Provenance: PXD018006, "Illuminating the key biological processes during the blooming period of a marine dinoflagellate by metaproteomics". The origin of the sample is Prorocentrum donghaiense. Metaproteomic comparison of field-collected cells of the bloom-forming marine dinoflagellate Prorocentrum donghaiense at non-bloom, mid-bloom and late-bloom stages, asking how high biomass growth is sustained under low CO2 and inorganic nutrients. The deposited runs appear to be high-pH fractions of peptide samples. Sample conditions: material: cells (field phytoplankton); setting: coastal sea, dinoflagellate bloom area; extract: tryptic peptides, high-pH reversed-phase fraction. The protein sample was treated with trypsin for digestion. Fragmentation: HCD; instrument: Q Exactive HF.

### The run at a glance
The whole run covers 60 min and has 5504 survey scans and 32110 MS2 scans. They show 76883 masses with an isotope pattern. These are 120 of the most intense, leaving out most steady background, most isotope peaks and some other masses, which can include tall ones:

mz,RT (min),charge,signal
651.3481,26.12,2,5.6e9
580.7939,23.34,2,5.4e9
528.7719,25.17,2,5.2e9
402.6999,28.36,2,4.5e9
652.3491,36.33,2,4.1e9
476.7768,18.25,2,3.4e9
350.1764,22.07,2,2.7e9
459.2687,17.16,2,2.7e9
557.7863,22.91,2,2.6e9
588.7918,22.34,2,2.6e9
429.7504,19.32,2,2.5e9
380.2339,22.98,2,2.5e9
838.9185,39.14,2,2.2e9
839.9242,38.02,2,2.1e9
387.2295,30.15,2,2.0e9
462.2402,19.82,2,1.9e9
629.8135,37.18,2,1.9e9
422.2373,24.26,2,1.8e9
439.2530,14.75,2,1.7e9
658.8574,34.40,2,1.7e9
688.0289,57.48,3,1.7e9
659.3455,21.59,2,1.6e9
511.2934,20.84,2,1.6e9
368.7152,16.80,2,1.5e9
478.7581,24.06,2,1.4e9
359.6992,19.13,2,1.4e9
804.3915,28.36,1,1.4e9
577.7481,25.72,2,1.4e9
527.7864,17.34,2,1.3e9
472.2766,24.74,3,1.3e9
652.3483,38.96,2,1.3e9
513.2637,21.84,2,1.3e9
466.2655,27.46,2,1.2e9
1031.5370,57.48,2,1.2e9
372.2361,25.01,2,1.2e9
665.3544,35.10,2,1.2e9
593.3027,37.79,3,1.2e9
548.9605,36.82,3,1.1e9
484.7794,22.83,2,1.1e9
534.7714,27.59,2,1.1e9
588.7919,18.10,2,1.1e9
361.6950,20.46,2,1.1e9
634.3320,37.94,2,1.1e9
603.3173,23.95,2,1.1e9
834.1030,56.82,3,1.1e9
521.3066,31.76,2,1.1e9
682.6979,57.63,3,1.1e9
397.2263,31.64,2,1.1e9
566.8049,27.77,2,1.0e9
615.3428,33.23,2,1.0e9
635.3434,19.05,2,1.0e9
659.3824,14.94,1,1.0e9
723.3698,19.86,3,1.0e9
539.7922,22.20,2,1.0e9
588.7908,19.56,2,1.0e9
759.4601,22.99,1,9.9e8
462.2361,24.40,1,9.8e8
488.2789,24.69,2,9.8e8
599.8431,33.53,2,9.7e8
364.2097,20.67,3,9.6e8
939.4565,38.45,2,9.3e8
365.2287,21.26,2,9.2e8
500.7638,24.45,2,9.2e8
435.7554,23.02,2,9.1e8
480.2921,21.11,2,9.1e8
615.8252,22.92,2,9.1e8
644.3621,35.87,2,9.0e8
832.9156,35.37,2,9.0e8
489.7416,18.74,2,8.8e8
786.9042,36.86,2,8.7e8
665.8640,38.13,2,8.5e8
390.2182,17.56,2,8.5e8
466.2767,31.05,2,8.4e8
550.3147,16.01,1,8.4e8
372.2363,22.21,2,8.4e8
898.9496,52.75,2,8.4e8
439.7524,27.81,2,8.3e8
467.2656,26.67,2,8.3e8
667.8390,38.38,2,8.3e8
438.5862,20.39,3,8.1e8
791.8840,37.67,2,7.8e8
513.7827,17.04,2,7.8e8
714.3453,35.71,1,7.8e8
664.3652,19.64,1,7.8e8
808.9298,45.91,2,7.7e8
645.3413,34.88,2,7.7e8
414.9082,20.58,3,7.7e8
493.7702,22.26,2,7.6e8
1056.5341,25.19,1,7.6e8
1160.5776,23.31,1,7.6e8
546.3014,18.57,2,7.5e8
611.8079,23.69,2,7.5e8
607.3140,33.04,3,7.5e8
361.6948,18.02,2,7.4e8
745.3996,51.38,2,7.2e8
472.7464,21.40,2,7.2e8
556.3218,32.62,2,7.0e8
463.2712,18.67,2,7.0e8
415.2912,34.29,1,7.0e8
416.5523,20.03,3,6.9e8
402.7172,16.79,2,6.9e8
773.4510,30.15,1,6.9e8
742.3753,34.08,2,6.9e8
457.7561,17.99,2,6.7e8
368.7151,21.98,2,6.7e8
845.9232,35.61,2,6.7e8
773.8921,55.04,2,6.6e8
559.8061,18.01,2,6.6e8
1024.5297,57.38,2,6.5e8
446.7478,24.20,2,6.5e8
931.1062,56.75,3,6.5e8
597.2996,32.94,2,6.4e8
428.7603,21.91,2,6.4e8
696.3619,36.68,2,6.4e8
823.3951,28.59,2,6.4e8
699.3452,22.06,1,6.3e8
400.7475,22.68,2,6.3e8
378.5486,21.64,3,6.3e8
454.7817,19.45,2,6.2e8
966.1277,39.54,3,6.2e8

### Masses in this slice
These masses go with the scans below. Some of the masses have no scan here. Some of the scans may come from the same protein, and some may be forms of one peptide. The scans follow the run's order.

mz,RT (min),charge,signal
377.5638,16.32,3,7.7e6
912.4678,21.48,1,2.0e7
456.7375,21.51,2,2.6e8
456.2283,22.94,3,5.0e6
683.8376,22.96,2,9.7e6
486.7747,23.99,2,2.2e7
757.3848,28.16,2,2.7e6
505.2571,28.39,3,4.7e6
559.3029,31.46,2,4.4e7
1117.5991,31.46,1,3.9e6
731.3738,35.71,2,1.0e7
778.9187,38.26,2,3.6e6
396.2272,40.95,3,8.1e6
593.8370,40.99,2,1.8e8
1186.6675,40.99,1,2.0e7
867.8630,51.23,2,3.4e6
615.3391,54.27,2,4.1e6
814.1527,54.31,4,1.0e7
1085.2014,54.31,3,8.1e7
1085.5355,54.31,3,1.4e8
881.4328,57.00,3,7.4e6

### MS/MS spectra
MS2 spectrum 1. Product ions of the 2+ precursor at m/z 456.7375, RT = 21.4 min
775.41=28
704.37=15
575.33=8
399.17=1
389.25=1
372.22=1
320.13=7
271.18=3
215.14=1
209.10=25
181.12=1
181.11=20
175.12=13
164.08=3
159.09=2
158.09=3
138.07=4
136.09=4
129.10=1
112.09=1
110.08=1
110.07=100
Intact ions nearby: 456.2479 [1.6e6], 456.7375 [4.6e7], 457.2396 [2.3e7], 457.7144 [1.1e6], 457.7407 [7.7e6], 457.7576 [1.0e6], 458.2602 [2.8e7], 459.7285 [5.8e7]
Best candidate: HAEWTLR
Probability correct: 98%
Other contenders: none
Fragment assignments:
immonium H 110.07
immonium R-NH3 112.09
y1-NH3 158.09
immonium W 159.09
y1 175.12
a2 181.11
b2 209.10
internal-TL 215.14
y2-NH3 271.18
b3-H2O 320.13
y3-NH3 372.22
y3 389.25
y4 575.33
y5 704.37
y6 775.41

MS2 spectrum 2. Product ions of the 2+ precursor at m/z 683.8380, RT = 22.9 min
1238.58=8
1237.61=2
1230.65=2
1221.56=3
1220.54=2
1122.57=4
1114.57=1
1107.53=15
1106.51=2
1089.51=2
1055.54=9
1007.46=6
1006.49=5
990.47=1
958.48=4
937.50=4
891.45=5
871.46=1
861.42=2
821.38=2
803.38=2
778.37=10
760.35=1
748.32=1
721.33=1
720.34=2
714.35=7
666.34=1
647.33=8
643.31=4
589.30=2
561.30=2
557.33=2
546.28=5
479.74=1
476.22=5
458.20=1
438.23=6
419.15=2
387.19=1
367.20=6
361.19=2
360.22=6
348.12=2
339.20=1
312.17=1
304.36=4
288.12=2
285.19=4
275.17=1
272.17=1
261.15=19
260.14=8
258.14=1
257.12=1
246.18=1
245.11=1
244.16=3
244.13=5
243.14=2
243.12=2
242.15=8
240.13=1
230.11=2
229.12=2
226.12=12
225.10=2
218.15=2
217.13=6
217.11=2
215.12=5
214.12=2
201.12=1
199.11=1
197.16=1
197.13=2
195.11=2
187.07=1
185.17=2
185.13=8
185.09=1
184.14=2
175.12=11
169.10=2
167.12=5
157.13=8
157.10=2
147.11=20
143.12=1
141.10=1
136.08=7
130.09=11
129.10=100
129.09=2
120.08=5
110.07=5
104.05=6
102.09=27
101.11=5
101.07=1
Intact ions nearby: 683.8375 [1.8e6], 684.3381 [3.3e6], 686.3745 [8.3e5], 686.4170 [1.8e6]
Best candidate: KMTDIMTGEVNK
Probability correct: 99%
Other contenders: none
Fragment assignments:
a1 101.11
immonium M 104.05
y1-H2O 129.10
y1-NH3 130.09
y1 147.11
b2-NH3 243.12
y2-H2O 243.14
y2-NH3 244.13
b2 260.14
y2 261.15
internal-TGE 288.12
internal-MTD 348.12
y3 360.22
b3 361.19
internal-TGEV 387.19
internal-MTGE 419.15
b4-H2O 458.20
b4 476.22
y5 546.28
a5 561.30
b5 589.30
y6 647.33
b6 720.34
y7-H2O 760.35
y7 778.37
b7-H2O 803.38
b7 821.38
y8 891.45
y9 1006.49
b9 1007.46
b10 1106.51
y10 1107.53
b11 1220.54
y11-NH3 1221.56
y11 1238.58

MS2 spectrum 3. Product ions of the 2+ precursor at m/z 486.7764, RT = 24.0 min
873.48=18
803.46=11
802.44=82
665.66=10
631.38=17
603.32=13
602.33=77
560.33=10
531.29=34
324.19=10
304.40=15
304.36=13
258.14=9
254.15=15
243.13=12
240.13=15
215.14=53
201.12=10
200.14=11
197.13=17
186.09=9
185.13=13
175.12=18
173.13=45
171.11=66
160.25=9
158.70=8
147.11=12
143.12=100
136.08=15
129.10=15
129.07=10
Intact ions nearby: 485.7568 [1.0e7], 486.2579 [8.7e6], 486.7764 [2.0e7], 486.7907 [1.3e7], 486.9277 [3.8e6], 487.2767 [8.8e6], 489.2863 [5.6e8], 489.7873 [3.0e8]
Best candidate: no reliable match

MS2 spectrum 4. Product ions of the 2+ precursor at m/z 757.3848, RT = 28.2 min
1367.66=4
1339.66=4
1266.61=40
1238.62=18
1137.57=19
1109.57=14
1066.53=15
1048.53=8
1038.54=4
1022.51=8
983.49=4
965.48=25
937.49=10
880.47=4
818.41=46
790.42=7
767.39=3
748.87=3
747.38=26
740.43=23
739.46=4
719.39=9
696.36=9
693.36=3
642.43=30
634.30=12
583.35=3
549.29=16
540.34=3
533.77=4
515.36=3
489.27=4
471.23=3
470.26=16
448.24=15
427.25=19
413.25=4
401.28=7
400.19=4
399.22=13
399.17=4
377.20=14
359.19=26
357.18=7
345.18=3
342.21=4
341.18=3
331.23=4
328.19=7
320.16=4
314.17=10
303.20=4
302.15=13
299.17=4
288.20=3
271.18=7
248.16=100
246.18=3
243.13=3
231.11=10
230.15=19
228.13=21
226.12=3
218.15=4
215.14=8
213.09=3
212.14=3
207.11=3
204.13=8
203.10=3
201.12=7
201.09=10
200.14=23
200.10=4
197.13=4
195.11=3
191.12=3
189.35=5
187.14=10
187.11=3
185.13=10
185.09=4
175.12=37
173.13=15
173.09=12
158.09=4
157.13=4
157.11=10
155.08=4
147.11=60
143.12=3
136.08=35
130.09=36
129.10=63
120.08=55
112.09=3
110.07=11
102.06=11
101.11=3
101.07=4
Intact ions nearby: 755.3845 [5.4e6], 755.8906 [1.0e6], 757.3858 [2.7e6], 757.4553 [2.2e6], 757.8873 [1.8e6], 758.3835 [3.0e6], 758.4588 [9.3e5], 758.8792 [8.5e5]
Best candidate: RNEAYLAFTAETK
Probability correct: 99%
Other contenders: none
Fragment assignments:
immonium K 101.11
immonium E 102.06
immonium R-NH3 112.09
immonium F 120.08
y1-H2O 129.10
y1-NH3 130.09
immonium Y 136.08
y1 147.11
internal-TA-H2O 155.08
internal-LA-CO 157.13
internal-TA 173.09
internal-LA 185.13
internal-EA 201.09
y2-H2O 230.15
y2 248.16
internal-AFT-H2O 302.15
internal-AFT 320.16
y3-H2O 359.19
y3 377.20
b3 400.19
y4 448.24
b4 471.23
b9++ 533.77
y5 549.29
b5 634.30
y6 696.36
b6 747.38
precursor-NH3++ 748.87
y7 767.39
a7 790.42
b7 818.41
y8 880.47
a8 937.49
b8 965.48
b9-H2O 1048.53
b9 1066.53
a10 1109.57
b10 1137.57
a11 1238.62
b11 1266.61
y12-H2O 1339.66
b12 1367.66

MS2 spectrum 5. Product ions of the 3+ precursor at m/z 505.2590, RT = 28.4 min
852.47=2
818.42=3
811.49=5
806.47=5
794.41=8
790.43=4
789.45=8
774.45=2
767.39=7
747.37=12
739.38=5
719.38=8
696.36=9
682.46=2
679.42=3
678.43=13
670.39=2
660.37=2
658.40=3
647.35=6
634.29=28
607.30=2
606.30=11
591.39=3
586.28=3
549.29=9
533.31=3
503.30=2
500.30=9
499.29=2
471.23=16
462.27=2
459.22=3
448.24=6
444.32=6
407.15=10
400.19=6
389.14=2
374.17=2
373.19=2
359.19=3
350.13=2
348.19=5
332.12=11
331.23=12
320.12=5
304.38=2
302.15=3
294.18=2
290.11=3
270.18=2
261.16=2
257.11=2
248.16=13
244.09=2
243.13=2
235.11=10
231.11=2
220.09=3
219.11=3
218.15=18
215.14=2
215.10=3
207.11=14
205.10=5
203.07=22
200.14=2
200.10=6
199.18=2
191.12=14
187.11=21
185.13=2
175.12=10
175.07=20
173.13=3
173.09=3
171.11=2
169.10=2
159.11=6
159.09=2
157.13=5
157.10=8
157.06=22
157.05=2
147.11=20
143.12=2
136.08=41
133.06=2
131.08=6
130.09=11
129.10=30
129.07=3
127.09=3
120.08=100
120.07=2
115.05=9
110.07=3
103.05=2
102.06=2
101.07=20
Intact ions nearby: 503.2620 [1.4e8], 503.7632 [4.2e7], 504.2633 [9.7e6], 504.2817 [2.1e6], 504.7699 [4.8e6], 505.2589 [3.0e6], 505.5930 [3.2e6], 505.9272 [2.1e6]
The same neutral mass as scan 4, at another charge and at about the same time. Shared peaks include that scan's b6, b7, y1, y2, y4, y5, y6 and y7.
Best candidate: RNEAYLAFTAETK
Probability correct: 99%
Other contenders: none
Fragment assignments:
immonium E 102.06
immonium F 120.08
y1-H2O 129.10
y1-NH3 130.09
immonium Y 136.08
y1 147.11
y2 248.16
internal-AYL 348.19
y3-H2O 359.19
b3 400.19
y4 448.24
b4 471.23
y5 549.29
a5 606.30
b5 634.29
y6 696.36
a6 719.38
b6 747.37
y7 767.39
b7 818.42

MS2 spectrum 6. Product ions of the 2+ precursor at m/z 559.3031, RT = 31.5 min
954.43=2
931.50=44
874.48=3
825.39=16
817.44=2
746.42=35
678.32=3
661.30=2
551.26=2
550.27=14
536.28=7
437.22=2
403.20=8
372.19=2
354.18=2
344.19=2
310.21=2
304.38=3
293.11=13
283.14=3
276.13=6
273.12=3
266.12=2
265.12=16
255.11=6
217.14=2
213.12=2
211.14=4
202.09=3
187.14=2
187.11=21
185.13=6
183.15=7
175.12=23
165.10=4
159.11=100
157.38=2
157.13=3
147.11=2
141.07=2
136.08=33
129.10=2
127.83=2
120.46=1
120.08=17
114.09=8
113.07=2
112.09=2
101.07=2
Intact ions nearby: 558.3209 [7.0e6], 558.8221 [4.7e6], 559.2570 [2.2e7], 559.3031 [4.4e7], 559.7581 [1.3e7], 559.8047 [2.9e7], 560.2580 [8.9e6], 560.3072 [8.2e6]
Best candidate: SVGGAPIVFDR
Probability correct: 99%
Other contenders: none
Fragment assignments:
immonium R-NH3 112.09
immonium F 120.08
a2 159.11
y1 175.12
internal-PI-CO 183.15
b2 187.11
internal-PI 211.14
y2-NH3 273.12
b4-H2O 283.14
internal-PIV 310.21
a5 344.19
b5-H2O 354.18
b5 372.19
y3 437.22
y4 536.28
y6 746.42
y7 817.44
y8 874.48
y9 931.50

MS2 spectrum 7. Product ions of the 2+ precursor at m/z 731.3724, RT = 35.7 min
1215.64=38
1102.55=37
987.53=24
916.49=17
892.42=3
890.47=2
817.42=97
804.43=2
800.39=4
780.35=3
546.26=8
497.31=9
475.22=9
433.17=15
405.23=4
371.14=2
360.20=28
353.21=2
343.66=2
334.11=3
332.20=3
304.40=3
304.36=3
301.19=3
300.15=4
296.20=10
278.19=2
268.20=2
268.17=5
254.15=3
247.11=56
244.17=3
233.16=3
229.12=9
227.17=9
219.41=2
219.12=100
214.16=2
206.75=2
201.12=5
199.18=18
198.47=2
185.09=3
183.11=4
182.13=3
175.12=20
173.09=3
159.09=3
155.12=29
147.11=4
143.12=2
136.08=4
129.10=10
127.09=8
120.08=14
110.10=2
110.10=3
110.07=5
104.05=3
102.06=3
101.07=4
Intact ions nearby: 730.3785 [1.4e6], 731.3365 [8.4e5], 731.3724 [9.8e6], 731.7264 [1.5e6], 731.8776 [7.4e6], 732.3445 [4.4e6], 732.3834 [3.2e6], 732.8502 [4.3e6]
Best candidate: M(ox)VIDAVPSVEMVR
Probability correct: 99%
Other contenders: none
Fragment assignments:
immonium E 102.06
immonium M 104.05
y1 175.12
b2-CH4SO 183.11
internal-PS 185.09
internal-ID-CO 201.12
a2 219.12
internal-ID 229.12
b2 247.11
internal-AVP 268.17
b3-CH4SO 296.20
internal-IDA 300.15
a3 332.20
b3 360.20
y3 405.23
b4 475.22
b5 546.26
y7-NH3 800.39
y7 817.42
y8 916.49
y9 987.53
y10 1102.55
y11 1215.64

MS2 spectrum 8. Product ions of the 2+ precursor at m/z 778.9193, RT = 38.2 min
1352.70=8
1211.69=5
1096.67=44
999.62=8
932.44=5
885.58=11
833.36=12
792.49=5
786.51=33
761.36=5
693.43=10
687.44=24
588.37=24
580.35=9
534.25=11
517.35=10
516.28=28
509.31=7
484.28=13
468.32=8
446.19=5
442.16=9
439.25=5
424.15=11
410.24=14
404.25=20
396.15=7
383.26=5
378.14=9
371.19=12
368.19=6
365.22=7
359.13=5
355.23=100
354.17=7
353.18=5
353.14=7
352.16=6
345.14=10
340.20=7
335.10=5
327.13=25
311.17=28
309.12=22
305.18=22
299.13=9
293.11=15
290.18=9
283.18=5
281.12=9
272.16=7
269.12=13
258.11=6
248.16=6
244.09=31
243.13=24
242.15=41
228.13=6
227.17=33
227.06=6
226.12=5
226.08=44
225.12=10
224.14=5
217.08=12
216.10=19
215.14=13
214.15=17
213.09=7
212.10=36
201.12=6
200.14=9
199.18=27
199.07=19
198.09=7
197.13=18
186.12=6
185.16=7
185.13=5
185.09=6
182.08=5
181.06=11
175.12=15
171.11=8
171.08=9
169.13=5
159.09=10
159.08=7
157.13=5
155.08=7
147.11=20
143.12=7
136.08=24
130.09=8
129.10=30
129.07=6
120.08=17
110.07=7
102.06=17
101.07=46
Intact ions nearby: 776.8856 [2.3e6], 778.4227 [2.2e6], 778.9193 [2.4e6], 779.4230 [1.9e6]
Best candidate: ENTDPNVVVALVGTK via the M+1 peak
Probability correct: 99%
Other contenders: none
Fragment assignments:
a1 102.06
y1-H2O 129.10
y1-NH3 130.09
y1 147.11
a2 216.10
b2-H2O 226.08
b2-NH3 227.06
b2 244.09
y2 248.16
y3 305.18
internal-PNV 311.17
b3-H2O 327.13
b3 345.14
internal-VVAL 383.26
y4 404.25
internal-PNVV 410.24
b4-H2O 442.16
internal-PNVVV 509.31
y6 588.37
y7 687.44
y8 786.51
y9 885.58
y10 999.62
y11 1096.67
y12 1211.69

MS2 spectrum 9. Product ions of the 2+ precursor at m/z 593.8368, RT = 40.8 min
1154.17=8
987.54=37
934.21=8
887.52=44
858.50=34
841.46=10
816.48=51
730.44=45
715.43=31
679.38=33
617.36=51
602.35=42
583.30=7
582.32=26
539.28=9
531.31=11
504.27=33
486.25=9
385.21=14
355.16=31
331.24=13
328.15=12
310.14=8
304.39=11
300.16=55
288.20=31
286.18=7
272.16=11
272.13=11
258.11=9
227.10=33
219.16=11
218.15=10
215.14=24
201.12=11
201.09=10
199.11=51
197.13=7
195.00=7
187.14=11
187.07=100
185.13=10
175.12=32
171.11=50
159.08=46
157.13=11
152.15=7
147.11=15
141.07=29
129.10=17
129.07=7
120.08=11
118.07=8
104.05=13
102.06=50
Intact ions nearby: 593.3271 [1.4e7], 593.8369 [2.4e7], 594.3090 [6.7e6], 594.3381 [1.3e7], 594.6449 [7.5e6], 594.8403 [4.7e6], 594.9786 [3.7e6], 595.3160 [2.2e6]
Best candidate: GEIATLAAEIAK
Probability correct: 99%
Other contenders: none
Fragment assignments:
immonium E 102.06
y1-H2O 129.10
y1 147.11
a2 159.08
b2 187.07
y2-NH3 201.12
y2 218.15
internal-AAE 272.13
a3 272.16
internal-IAT 286.18
b3 300.16
y3 331.24
internal-LAAE 385.21
y5 531.31
y6 602.35
y7 715.43
y8 816.48
y9 887.52

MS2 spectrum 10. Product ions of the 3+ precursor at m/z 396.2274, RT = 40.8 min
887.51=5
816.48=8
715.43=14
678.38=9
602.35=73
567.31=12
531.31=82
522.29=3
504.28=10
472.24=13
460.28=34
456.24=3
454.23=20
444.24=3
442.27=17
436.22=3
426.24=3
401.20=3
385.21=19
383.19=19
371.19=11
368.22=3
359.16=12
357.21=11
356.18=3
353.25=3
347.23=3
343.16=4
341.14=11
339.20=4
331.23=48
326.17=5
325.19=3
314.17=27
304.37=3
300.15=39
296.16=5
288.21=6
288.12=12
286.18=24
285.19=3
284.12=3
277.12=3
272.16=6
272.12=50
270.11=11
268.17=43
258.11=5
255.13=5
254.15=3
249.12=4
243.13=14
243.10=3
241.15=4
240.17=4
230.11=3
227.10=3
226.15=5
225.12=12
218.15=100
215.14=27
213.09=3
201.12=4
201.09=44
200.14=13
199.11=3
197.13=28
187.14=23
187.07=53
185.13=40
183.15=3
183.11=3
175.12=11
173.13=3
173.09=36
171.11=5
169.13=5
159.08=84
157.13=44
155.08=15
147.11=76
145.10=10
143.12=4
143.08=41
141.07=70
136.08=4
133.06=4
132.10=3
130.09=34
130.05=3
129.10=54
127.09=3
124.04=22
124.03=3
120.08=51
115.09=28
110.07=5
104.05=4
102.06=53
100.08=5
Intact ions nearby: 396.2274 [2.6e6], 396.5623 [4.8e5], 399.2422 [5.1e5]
Same neutral mass as scan 9, in a different charge state and at about the same time. Recurring here: scan 9's y1, y2, y3, y5, y6, y7, y8 and y9.
Best candidate: GEIATLAAEIAK
Probability correct: 99%
Other contenders: none
Fragment assignments:
immonium E 102.06
internal-AA-CO 115.09
y1-H2O 129.10
y1-NH3 130.09
internal-AA 143.08
internal-AT-CO 145.10
y1 147.11
internal-AT-H2O 155.08
internal-IA-CO 157.13
a2 159.08
internal-AT 173.09
internal-IA 185.13
b2 187.07
internal-TL-CO 187.14
internal-TL-H2O 197.13
y2-H2O 200.14
internal-AE 201.09
y2-NH3 201.12
internal-TL 215.14
y2 218.15
internal-EI-H2O 225.12
internal-EI 243.13
internal-IAT-H2O 268.17
internal-AAE 272.12
a3 272.16
internal-IAT 286.18
internal-EIA-H2O 296.16
b3 300.15
internal-EIA 314.17
y3 331.23
internal-ATLA 357.21
b4 371.19
internal-LAAE 385.21
y4-H2O 442.27
a5 444.24
b5-H2O 454.23
y4 460.28
b5 472.24
y5 531.31
b6-H2O 567.31
y6 602.35
y7 715.43
y8 816.48
y9 887.51

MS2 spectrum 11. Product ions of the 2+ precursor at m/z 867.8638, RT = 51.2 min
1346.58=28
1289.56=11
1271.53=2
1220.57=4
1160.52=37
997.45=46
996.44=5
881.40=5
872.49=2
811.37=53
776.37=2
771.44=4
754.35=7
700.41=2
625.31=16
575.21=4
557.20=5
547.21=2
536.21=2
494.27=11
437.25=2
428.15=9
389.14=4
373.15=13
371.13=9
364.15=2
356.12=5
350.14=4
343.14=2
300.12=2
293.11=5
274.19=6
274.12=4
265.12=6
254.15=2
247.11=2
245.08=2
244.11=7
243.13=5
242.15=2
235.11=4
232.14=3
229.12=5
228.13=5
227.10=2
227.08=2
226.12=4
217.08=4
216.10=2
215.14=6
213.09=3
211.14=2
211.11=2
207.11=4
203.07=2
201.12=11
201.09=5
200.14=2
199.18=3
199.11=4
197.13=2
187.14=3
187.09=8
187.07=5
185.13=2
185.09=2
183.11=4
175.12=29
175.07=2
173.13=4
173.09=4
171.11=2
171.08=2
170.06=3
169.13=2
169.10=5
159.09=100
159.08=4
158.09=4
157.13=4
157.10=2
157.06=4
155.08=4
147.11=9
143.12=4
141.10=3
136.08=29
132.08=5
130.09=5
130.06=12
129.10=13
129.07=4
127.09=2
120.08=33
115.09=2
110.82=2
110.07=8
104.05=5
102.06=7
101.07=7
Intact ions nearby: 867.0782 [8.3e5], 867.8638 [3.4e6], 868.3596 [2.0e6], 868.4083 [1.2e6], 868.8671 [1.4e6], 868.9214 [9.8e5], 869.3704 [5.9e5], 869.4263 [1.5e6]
Best candidate: N(deam)SWGEYWGEMGYVR
Probability correct: 99%
Other contenders: none
Fragment assignments:
immonium E 102.06
immonium M 104.05
immonium Y 136.08
y1-NH3 158.09
internal-GE-CO 159.08
immonium W 159.09
a2 175.07
y1 175.12
internal-GE 187.07
b2 203.07
internal-WG 244.11
internal-EY-CO 265.12
internal-SW 274.12
y2 274.19
internal-EY 293.11
b3-H2O 371.13
internal-WGE 373.15
b3 389.14
b4-H2O 428.15
y3 437.25
y4 494.27
internal-WGEY 536.21
a5 547.21
b5-H2O 557.20
b5 575.21
y5 625.31
y6 754.35
y7 811.37
y8 997.45
y9 1160.52
y10 1289.56
y11 1346.58

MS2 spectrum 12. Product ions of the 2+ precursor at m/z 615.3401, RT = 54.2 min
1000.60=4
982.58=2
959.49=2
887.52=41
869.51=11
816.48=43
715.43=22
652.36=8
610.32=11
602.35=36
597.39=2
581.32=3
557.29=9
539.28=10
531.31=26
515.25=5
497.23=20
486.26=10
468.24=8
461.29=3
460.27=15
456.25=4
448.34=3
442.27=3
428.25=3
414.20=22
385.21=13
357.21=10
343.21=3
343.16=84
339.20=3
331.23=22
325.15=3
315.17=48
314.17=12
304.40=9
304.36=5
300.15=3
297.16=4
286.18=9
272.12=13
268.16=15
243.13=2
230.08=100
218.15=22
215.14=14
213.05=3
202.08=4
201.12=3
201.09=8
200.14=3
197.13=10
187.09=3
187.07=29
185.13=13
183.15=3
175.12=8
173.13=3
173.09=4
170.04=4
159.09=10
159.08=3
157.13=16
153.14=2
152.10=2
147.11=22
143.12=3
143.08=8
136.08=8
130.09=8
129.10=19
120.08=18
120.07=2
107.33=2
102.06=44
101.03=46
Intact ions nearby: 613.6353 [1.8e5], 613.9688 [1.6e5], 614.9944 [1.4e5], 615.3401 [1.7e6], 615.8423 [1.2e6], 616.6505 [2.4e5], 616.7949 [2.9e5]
Compared with scan 10, this peptide measures about 43.01 Da heavier. Shared peaks include scan 10's y2, y3, y4, y5, y6, y7, y8 and y9. Moved by the same mass: scan 10's b2 to 230.08, b3 to 343.16, b4 to 414.20, b5 to 515.25.
Best candidate: (carb)-GEIATLAAEIAK
Probability correct: 85%
Other contenders: none
Fragment assignments:
b1 101.03
immonium E 102.06
y1-H2O 129.10
y1-NH3 130.09
internal-AA 143.08
y1 147.11
internal-IA-CO 157.13
internal-AT 173.09
internal-IA 185.13
internal-TL-H2O 197.13
y2-H2O 200.14
internal-AE 201.09
y2-NH3 201.12
a2 202.08
internal-TL 215.14
y2 218.15
b2 230.08
internal-EI 243.13
internal-IAT-H2O 268.16
internal-AAE 272.12
internal-IAT 286.18
internal-EIA 314.17
a3 315.17
b3-H2O 325.15
y3 331.23
b3 343.16
internal-ATLA 357.21
internal-LAAE 385.21
b4 414.20
y4-H2O 442.27
y4 460.27
b5-H2O 497.23
b5 515.25
y5 531.31
y6 602.35
b6-H2O 610.32
y7 715.43
y8 816.48
y9-H2O 869.51
y9 887.52
y10-H2O 982.58
y10 1000.60

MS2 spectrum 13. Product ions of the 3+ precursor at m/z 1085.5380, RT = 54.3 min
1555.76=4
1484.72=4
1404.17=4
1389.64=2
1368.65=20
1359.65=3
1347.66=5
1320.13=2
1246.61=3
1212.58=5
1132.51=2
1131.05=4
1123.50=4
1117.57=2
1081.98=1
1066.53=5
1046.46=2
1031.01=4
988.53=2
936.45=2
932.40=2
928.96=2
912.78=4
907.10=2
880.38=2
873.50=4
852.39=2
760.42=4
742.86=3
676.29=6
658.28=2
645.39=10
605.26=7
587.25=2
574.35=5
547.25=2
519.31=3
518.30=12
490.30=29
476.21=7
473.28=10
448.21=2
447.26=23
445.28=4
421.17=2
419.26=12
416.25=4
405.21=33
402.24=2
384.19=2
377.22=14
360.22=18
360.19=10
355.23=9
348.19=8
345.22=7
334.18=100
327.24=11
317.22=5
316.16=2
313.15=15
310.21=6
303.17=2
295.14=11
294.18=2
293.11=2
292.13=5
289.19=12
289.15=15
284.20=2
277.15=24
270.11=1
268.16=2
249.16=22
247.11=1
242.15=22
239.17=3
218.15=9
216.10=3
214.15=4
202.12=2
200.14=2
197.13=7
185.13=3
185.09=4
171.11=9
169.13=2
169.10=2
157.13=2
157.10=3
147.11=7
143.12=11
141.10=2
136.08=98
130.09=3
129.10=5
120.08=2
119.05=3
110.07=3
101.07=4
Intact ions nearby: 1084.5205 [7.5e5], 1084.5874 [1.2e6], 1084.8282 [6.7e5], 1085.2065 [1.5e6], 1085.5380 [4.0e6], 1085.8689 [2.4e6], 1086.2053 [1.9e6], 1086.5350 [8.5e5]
Best candidate: GIYLAPSQYEAGFTSLAHTEEDIDATIAAAK via the M+1 peak
Probability correct: 99%
Other contenders: none
Fragment assignments:
immonium Q 101.07
immonium H 110.07
immonium F 120.08
y1-H2O 129.10
y1-NH3 130.09
immonium Y 136.08
internal-AP-CO 141.10
a2 143.12
y1 147.11
internal-PS-CO 157.10
internal-LA-CO 157.13
internal-AP 169.10
b2 171.11
internal-PS 185.09
internal-LA 185.13
y2-H2O 200.14
internal-SQ 216.10
y2 218.15
internal-IY-CO 249.16
internal-IY 277.15
y3 289.19
internal-QY 292.13
internal-PSQ-H2O 295.14
internal-PSQ 313.15
b3-H2O 316.16
b3 334.18
internal-YLA 348.19
y4 360.22
internal-APSQ 384.19
a4 419.26
internal-QYE 421.17
b4 447.26
internal-PSQY 476.21
a5 490.30
b5 518.30
y6 574.35
internal-PSQYE 605.26
y7 645.39
internal-PSQYEA 676.29
y14++ 742.86
y8 760.42
y9 873.50
y18++ 928.96
y10 988.53
y20++ 1031.01
y21++ 1066.53
y11 1117.57
y22++ 1131.05
y23++ 1212.58
y12 1246.61
y25++ 1320.13
y13 1347.66
y26-H2O++ 1359.65
y26++ 1368.65
y27++ 1404.17
y14 1484.72
y15 1555.76

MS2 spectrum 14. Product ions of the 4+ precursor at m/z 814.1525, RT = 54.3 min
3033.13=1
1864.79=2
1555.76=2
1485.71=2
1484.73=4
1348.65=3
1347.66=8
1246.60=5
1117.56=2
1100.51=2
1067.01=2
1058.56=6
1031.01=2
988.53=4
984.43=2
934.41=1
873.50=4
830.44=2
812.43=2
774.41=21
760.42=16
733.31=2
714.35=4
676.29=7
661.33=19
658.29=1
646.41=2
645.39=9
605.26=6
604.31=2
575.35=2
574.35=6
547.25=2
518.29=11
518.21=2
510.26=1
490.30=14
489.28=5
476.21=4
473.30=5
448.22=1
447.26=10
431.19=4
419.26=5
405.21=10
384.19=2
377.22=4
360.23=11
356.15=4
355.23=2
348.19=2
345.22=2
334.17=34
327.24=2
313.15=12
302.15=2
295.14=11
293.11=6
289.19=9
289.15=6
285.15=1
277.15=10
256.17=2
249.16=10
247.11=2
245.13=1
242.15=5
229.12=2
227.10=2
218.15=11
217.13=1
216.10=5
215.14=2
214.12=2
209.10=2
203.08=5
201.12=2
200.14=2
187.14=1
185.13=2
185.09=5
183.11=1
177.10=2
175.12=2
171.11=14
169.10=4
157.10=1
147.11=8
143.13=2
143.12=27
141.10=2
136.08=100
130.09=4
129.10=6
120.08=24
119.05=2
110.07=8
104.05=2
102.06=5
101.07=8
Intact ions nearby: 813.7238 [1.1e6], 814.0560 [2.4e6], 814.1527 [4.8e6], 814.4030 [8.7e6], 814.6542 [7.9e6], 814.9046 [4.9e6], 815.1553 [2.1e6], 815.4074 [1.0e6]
Best candidate: GIYLAPSQYEAGFTSLAHTEEDIDATIAAAK
Probability correct: 99%
Other contenders: none
Fragment assignments:
immonium Q 101.07
immonium E 102.06
immonium H 110.07
immonium F 120.08
y1-H2O 129.10
y1-NH3 130.09
immonium Y 136.08
internal-AP-CO 141.10
a2 143.12
y1 147.11
internal-PS-CO 157.10
internal-AP 169.10
b2 171.11
internal-PS 185.09
internal-LA 185.13
internal-TI-CO 187.14
y2-H2O 200.14
y2-NH3 201.12
internal-AH 209.10
internal-AAA 214.12
internal-TI 215.14
internal-SQ 216.10
y2 218.15
internal-DI 229.12
internal-IY-CO 249.16
internal-IAA 256.17
internal-IY 277.15
y3 289.19
internal-YE 293.11
internal-PSQ-H2O 295.14
internal-PSQ 313.15
b3 334.17
internal-YLA 348.19
y4 360.23
internal-APSQ 384.19
a4 419.26
b4 447.26
y5 473.30
internal-PSQY 476.21
a5 490.30
b5 518.29
y6 574.35
internal-PSQYE 605.26
y7 645.39
y8 760.42
b8-H2O 812.43
b8 830.44
y9 873.50
y10 988.53
y20++ 1031.01
y11 1117.56
y12 1246.60
y13 1347.66
y14 1484.73
y15 1555.76

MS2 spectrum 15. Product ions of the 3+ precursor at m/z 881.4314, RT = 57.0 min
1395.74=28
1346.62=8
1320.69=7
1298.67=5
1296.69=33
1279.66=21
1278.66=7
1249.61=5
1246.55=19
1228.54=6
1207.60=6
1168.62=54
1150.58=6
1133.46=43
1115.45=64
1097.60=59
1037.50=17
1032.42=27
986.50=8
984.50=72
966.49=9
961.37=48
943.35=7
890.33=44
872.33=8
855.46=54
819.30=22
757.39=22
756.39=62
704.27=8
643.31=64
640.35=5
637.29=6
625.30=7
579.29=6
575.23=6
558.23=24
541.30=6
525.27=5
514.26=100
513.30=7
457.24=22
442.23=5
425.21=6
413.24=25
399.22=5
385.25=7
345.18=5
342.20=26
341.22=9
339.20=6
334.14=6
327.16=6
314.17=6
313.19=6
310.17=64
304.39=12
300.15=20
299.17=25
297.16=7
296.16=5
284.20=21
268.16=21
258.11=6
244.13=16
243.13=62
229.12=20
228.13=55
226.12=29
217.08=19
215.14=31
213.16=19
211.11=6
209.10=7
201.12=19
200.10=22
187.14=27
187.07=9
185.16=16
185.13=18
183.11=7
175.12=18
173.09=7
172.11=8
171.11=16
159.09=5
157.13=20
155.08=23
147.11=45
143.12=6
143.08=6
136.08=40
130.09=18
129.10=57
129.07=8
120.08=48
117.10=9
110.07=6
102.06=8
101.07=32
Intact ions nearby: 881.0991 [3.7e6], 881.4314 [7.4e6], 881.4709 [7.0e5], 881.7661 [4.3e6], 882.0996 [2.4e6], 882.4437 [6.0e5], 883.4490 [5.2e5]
Best candidate: TDKDDEDAAATIVQAIEVLEGFYK via the M+1 peak
Probability correct: 99%
Other contenders: none
Fragment assignments:
immonium Q 101.07
immonium E 102.06
immonium F 120.08
y1-H2O 129.10
y1-NH3 130.09
immonium Y 136.08
internal-AA 143.08
y1 147.11
internal-AI-CO 157.13
internal-QA-CO 172.11
b3++ 173.09
internal-AI 185.13
internal-IV-CO 185.16
internal-DA 187.07
internal-TI-CO 187.14
internal-QA 200.10
internal-EV-CO 201.12
internal-EV-H2O 211.11
internal-IV 213.16
internal-TI 215.14
b2 217.08
internal-VQ 228.13
internal-EV 229.12
internal-IE 243.13
internal-DK 244.13
internal-DAA 258.11
internal-AIE-H2O 296.16
internal-VQA 299.17
internal-LEG 300.15
y2 310.17
internal-QAI 313.19
internal-AIE 314.17
b3-H2O 327.16
internal-EGF 334.14
internal-IVQ 341.22
internal-IEV 342.20
b3 345.18
internal-ATIV 385.25
internal-VLEG 399.22
internal-AIEV 413.24
internal-QAIE 442.23
y3 457.24
y4 514.26
b11-H2O++ 558.23
b5 575.23
y5-H2O 625.30
y5 643.31
b6 704.27
y6 756.39
b7 819.30
y7 855.46
b8-H2O 872.33
b8 890.33
b9-H2O 943.35
b9 961.37
y8-H2O 966.49
y8 984.50
b10 1032.42
y9 1097.60
b11-H2O 1115.45
b11 1133.46
y10 1168.62
b12-H2O 1228.54
b12 1246.55
y11-H2O 1278.66
y11-NH3 1279.66
y11 1296.69
y12 1395.74

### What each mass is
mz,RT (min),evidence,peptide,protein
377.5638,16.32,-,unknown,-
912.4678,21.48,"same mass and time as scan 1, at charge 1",HAEWTLR,Cilia- and flagella-associated protein 206 (A0ABN9WSZ1)
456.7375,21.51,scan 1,HAEWTLR,Cilia- and flagella-associated protein 206 (A0ABN9WSZ1)
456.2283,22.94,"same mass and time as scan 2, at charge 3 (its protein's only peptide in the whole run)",KMTDIMTGEVNK,Small ribosomal subunit protein eS1 (A0ABN9R736) (rests on one peptide)
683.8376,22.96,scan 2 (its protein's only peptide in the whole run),KMTDIMTGEVNK,Small ribosomal subunit protein eS1 (A0ABN9R736) (rests on one peptide)
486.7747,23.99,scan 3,unknown,-
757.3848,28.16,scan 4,RNEAYLAFTAETK,Cilia- and flagella-associated protein 206 (A0ABN9WSZ1)
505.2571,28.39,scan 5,RNEAYLAFTAETK,Cilia- and flagella-associated protein 206 (A0ABN9WSZ1)
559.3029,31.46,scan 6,SVGGAPIVFDR,"glutamate-1-semialdehyde 2,1-aminomutase (A0ABN9QQ86)"
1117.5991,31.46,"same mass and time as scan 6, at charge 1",SVGGAPIVFDR,"glutamate-1-semialdehyde 2,1-aminomutase (A0ABN9QQ86)"
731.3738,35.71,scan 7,M(ox)VIDAVPSVEMVR,"glutamate-1-semialdehyde 2,1-aminomutase (A0ABN9QQ86)"
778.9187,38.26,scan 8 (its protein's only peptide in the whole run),ENTDPNVVVALVGTK via the M+1 peak,Uncharacterized protein (A0ABN9UPM2) (rests on one peptide)
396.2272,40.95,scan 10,GEIATLAAEIAK,Cilia- and flagella-associated protein 206 (A0ABN9WSZ1)
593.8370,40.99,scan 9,GEIATLAAEIAK,Cilia- and flagella-associated protein 206 (A0ABN9WSZ1)
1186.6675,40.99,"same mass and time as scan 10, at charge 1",GEIATLAAEIAK,Cilia- and flagella-associated protein 206 (A0ABN9WSZ1)
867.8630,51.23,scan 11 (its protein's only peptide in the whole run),N(deam)SWGEYWGEMGYVR,Peptidase C1A papain C-terminal domain-containing protein (A0ABN9RJL2) (rests on one peptide)
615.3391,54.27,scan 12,(carb)-GEIATLAAEIAK,Cilia- and flagella-associated protein 206 (A0ABN9WSZ1)
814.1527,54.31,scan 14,GIYLAPSQYEAGFTSLAHTEEDIDATIAAAK,"glutamate-1-semialdehyde 2,1-aminomutase (A0ABN9QQ86)"
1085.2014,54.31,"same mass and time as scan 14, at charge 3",GIYLAPSQYEAGFTSLAHTEEDIDATIAAAK,"glutamate-1-semialdehyde 2,1-aminomutase (A0ABN9QQ86)"
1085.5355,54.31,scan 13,GIYLAPSQYEAGFTSLAHTEEDIDATIAAAK via the M+1 peak,"glutamate-1-semialdehyde 2,1-aminomutase (A0ABN9QQ86)"
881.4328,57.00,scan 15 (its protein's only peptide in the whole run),TDKDDEDAAATIVQAIEVLEGFYK via the M+1 peak,Uncharacterized protein (A0ABN9PBJ5) (rests on one peptide)

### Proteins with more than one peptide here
- Scans 1, 4, 5, 9, 10 and 12: 3 peptides of Cilia- and flagella-associated protein 206 (PCOR1329_LOCUS70294, A0ABN9WSZ1, Prorocentrum cordatum). These scans cover residues 92-103, 125-137 and 304-310 of its 750 residues.
- Scans 6, 7, 13 and 14: 3 peptides of glutamate-1-semialdehyde 2,1-aminomutase (PCOR1329_LOCUS13405, A0ABN9QQ86, Prorocentrum cordatum). These scans cover residues 122-132, 192-204 and 481-511 of its 517 residues.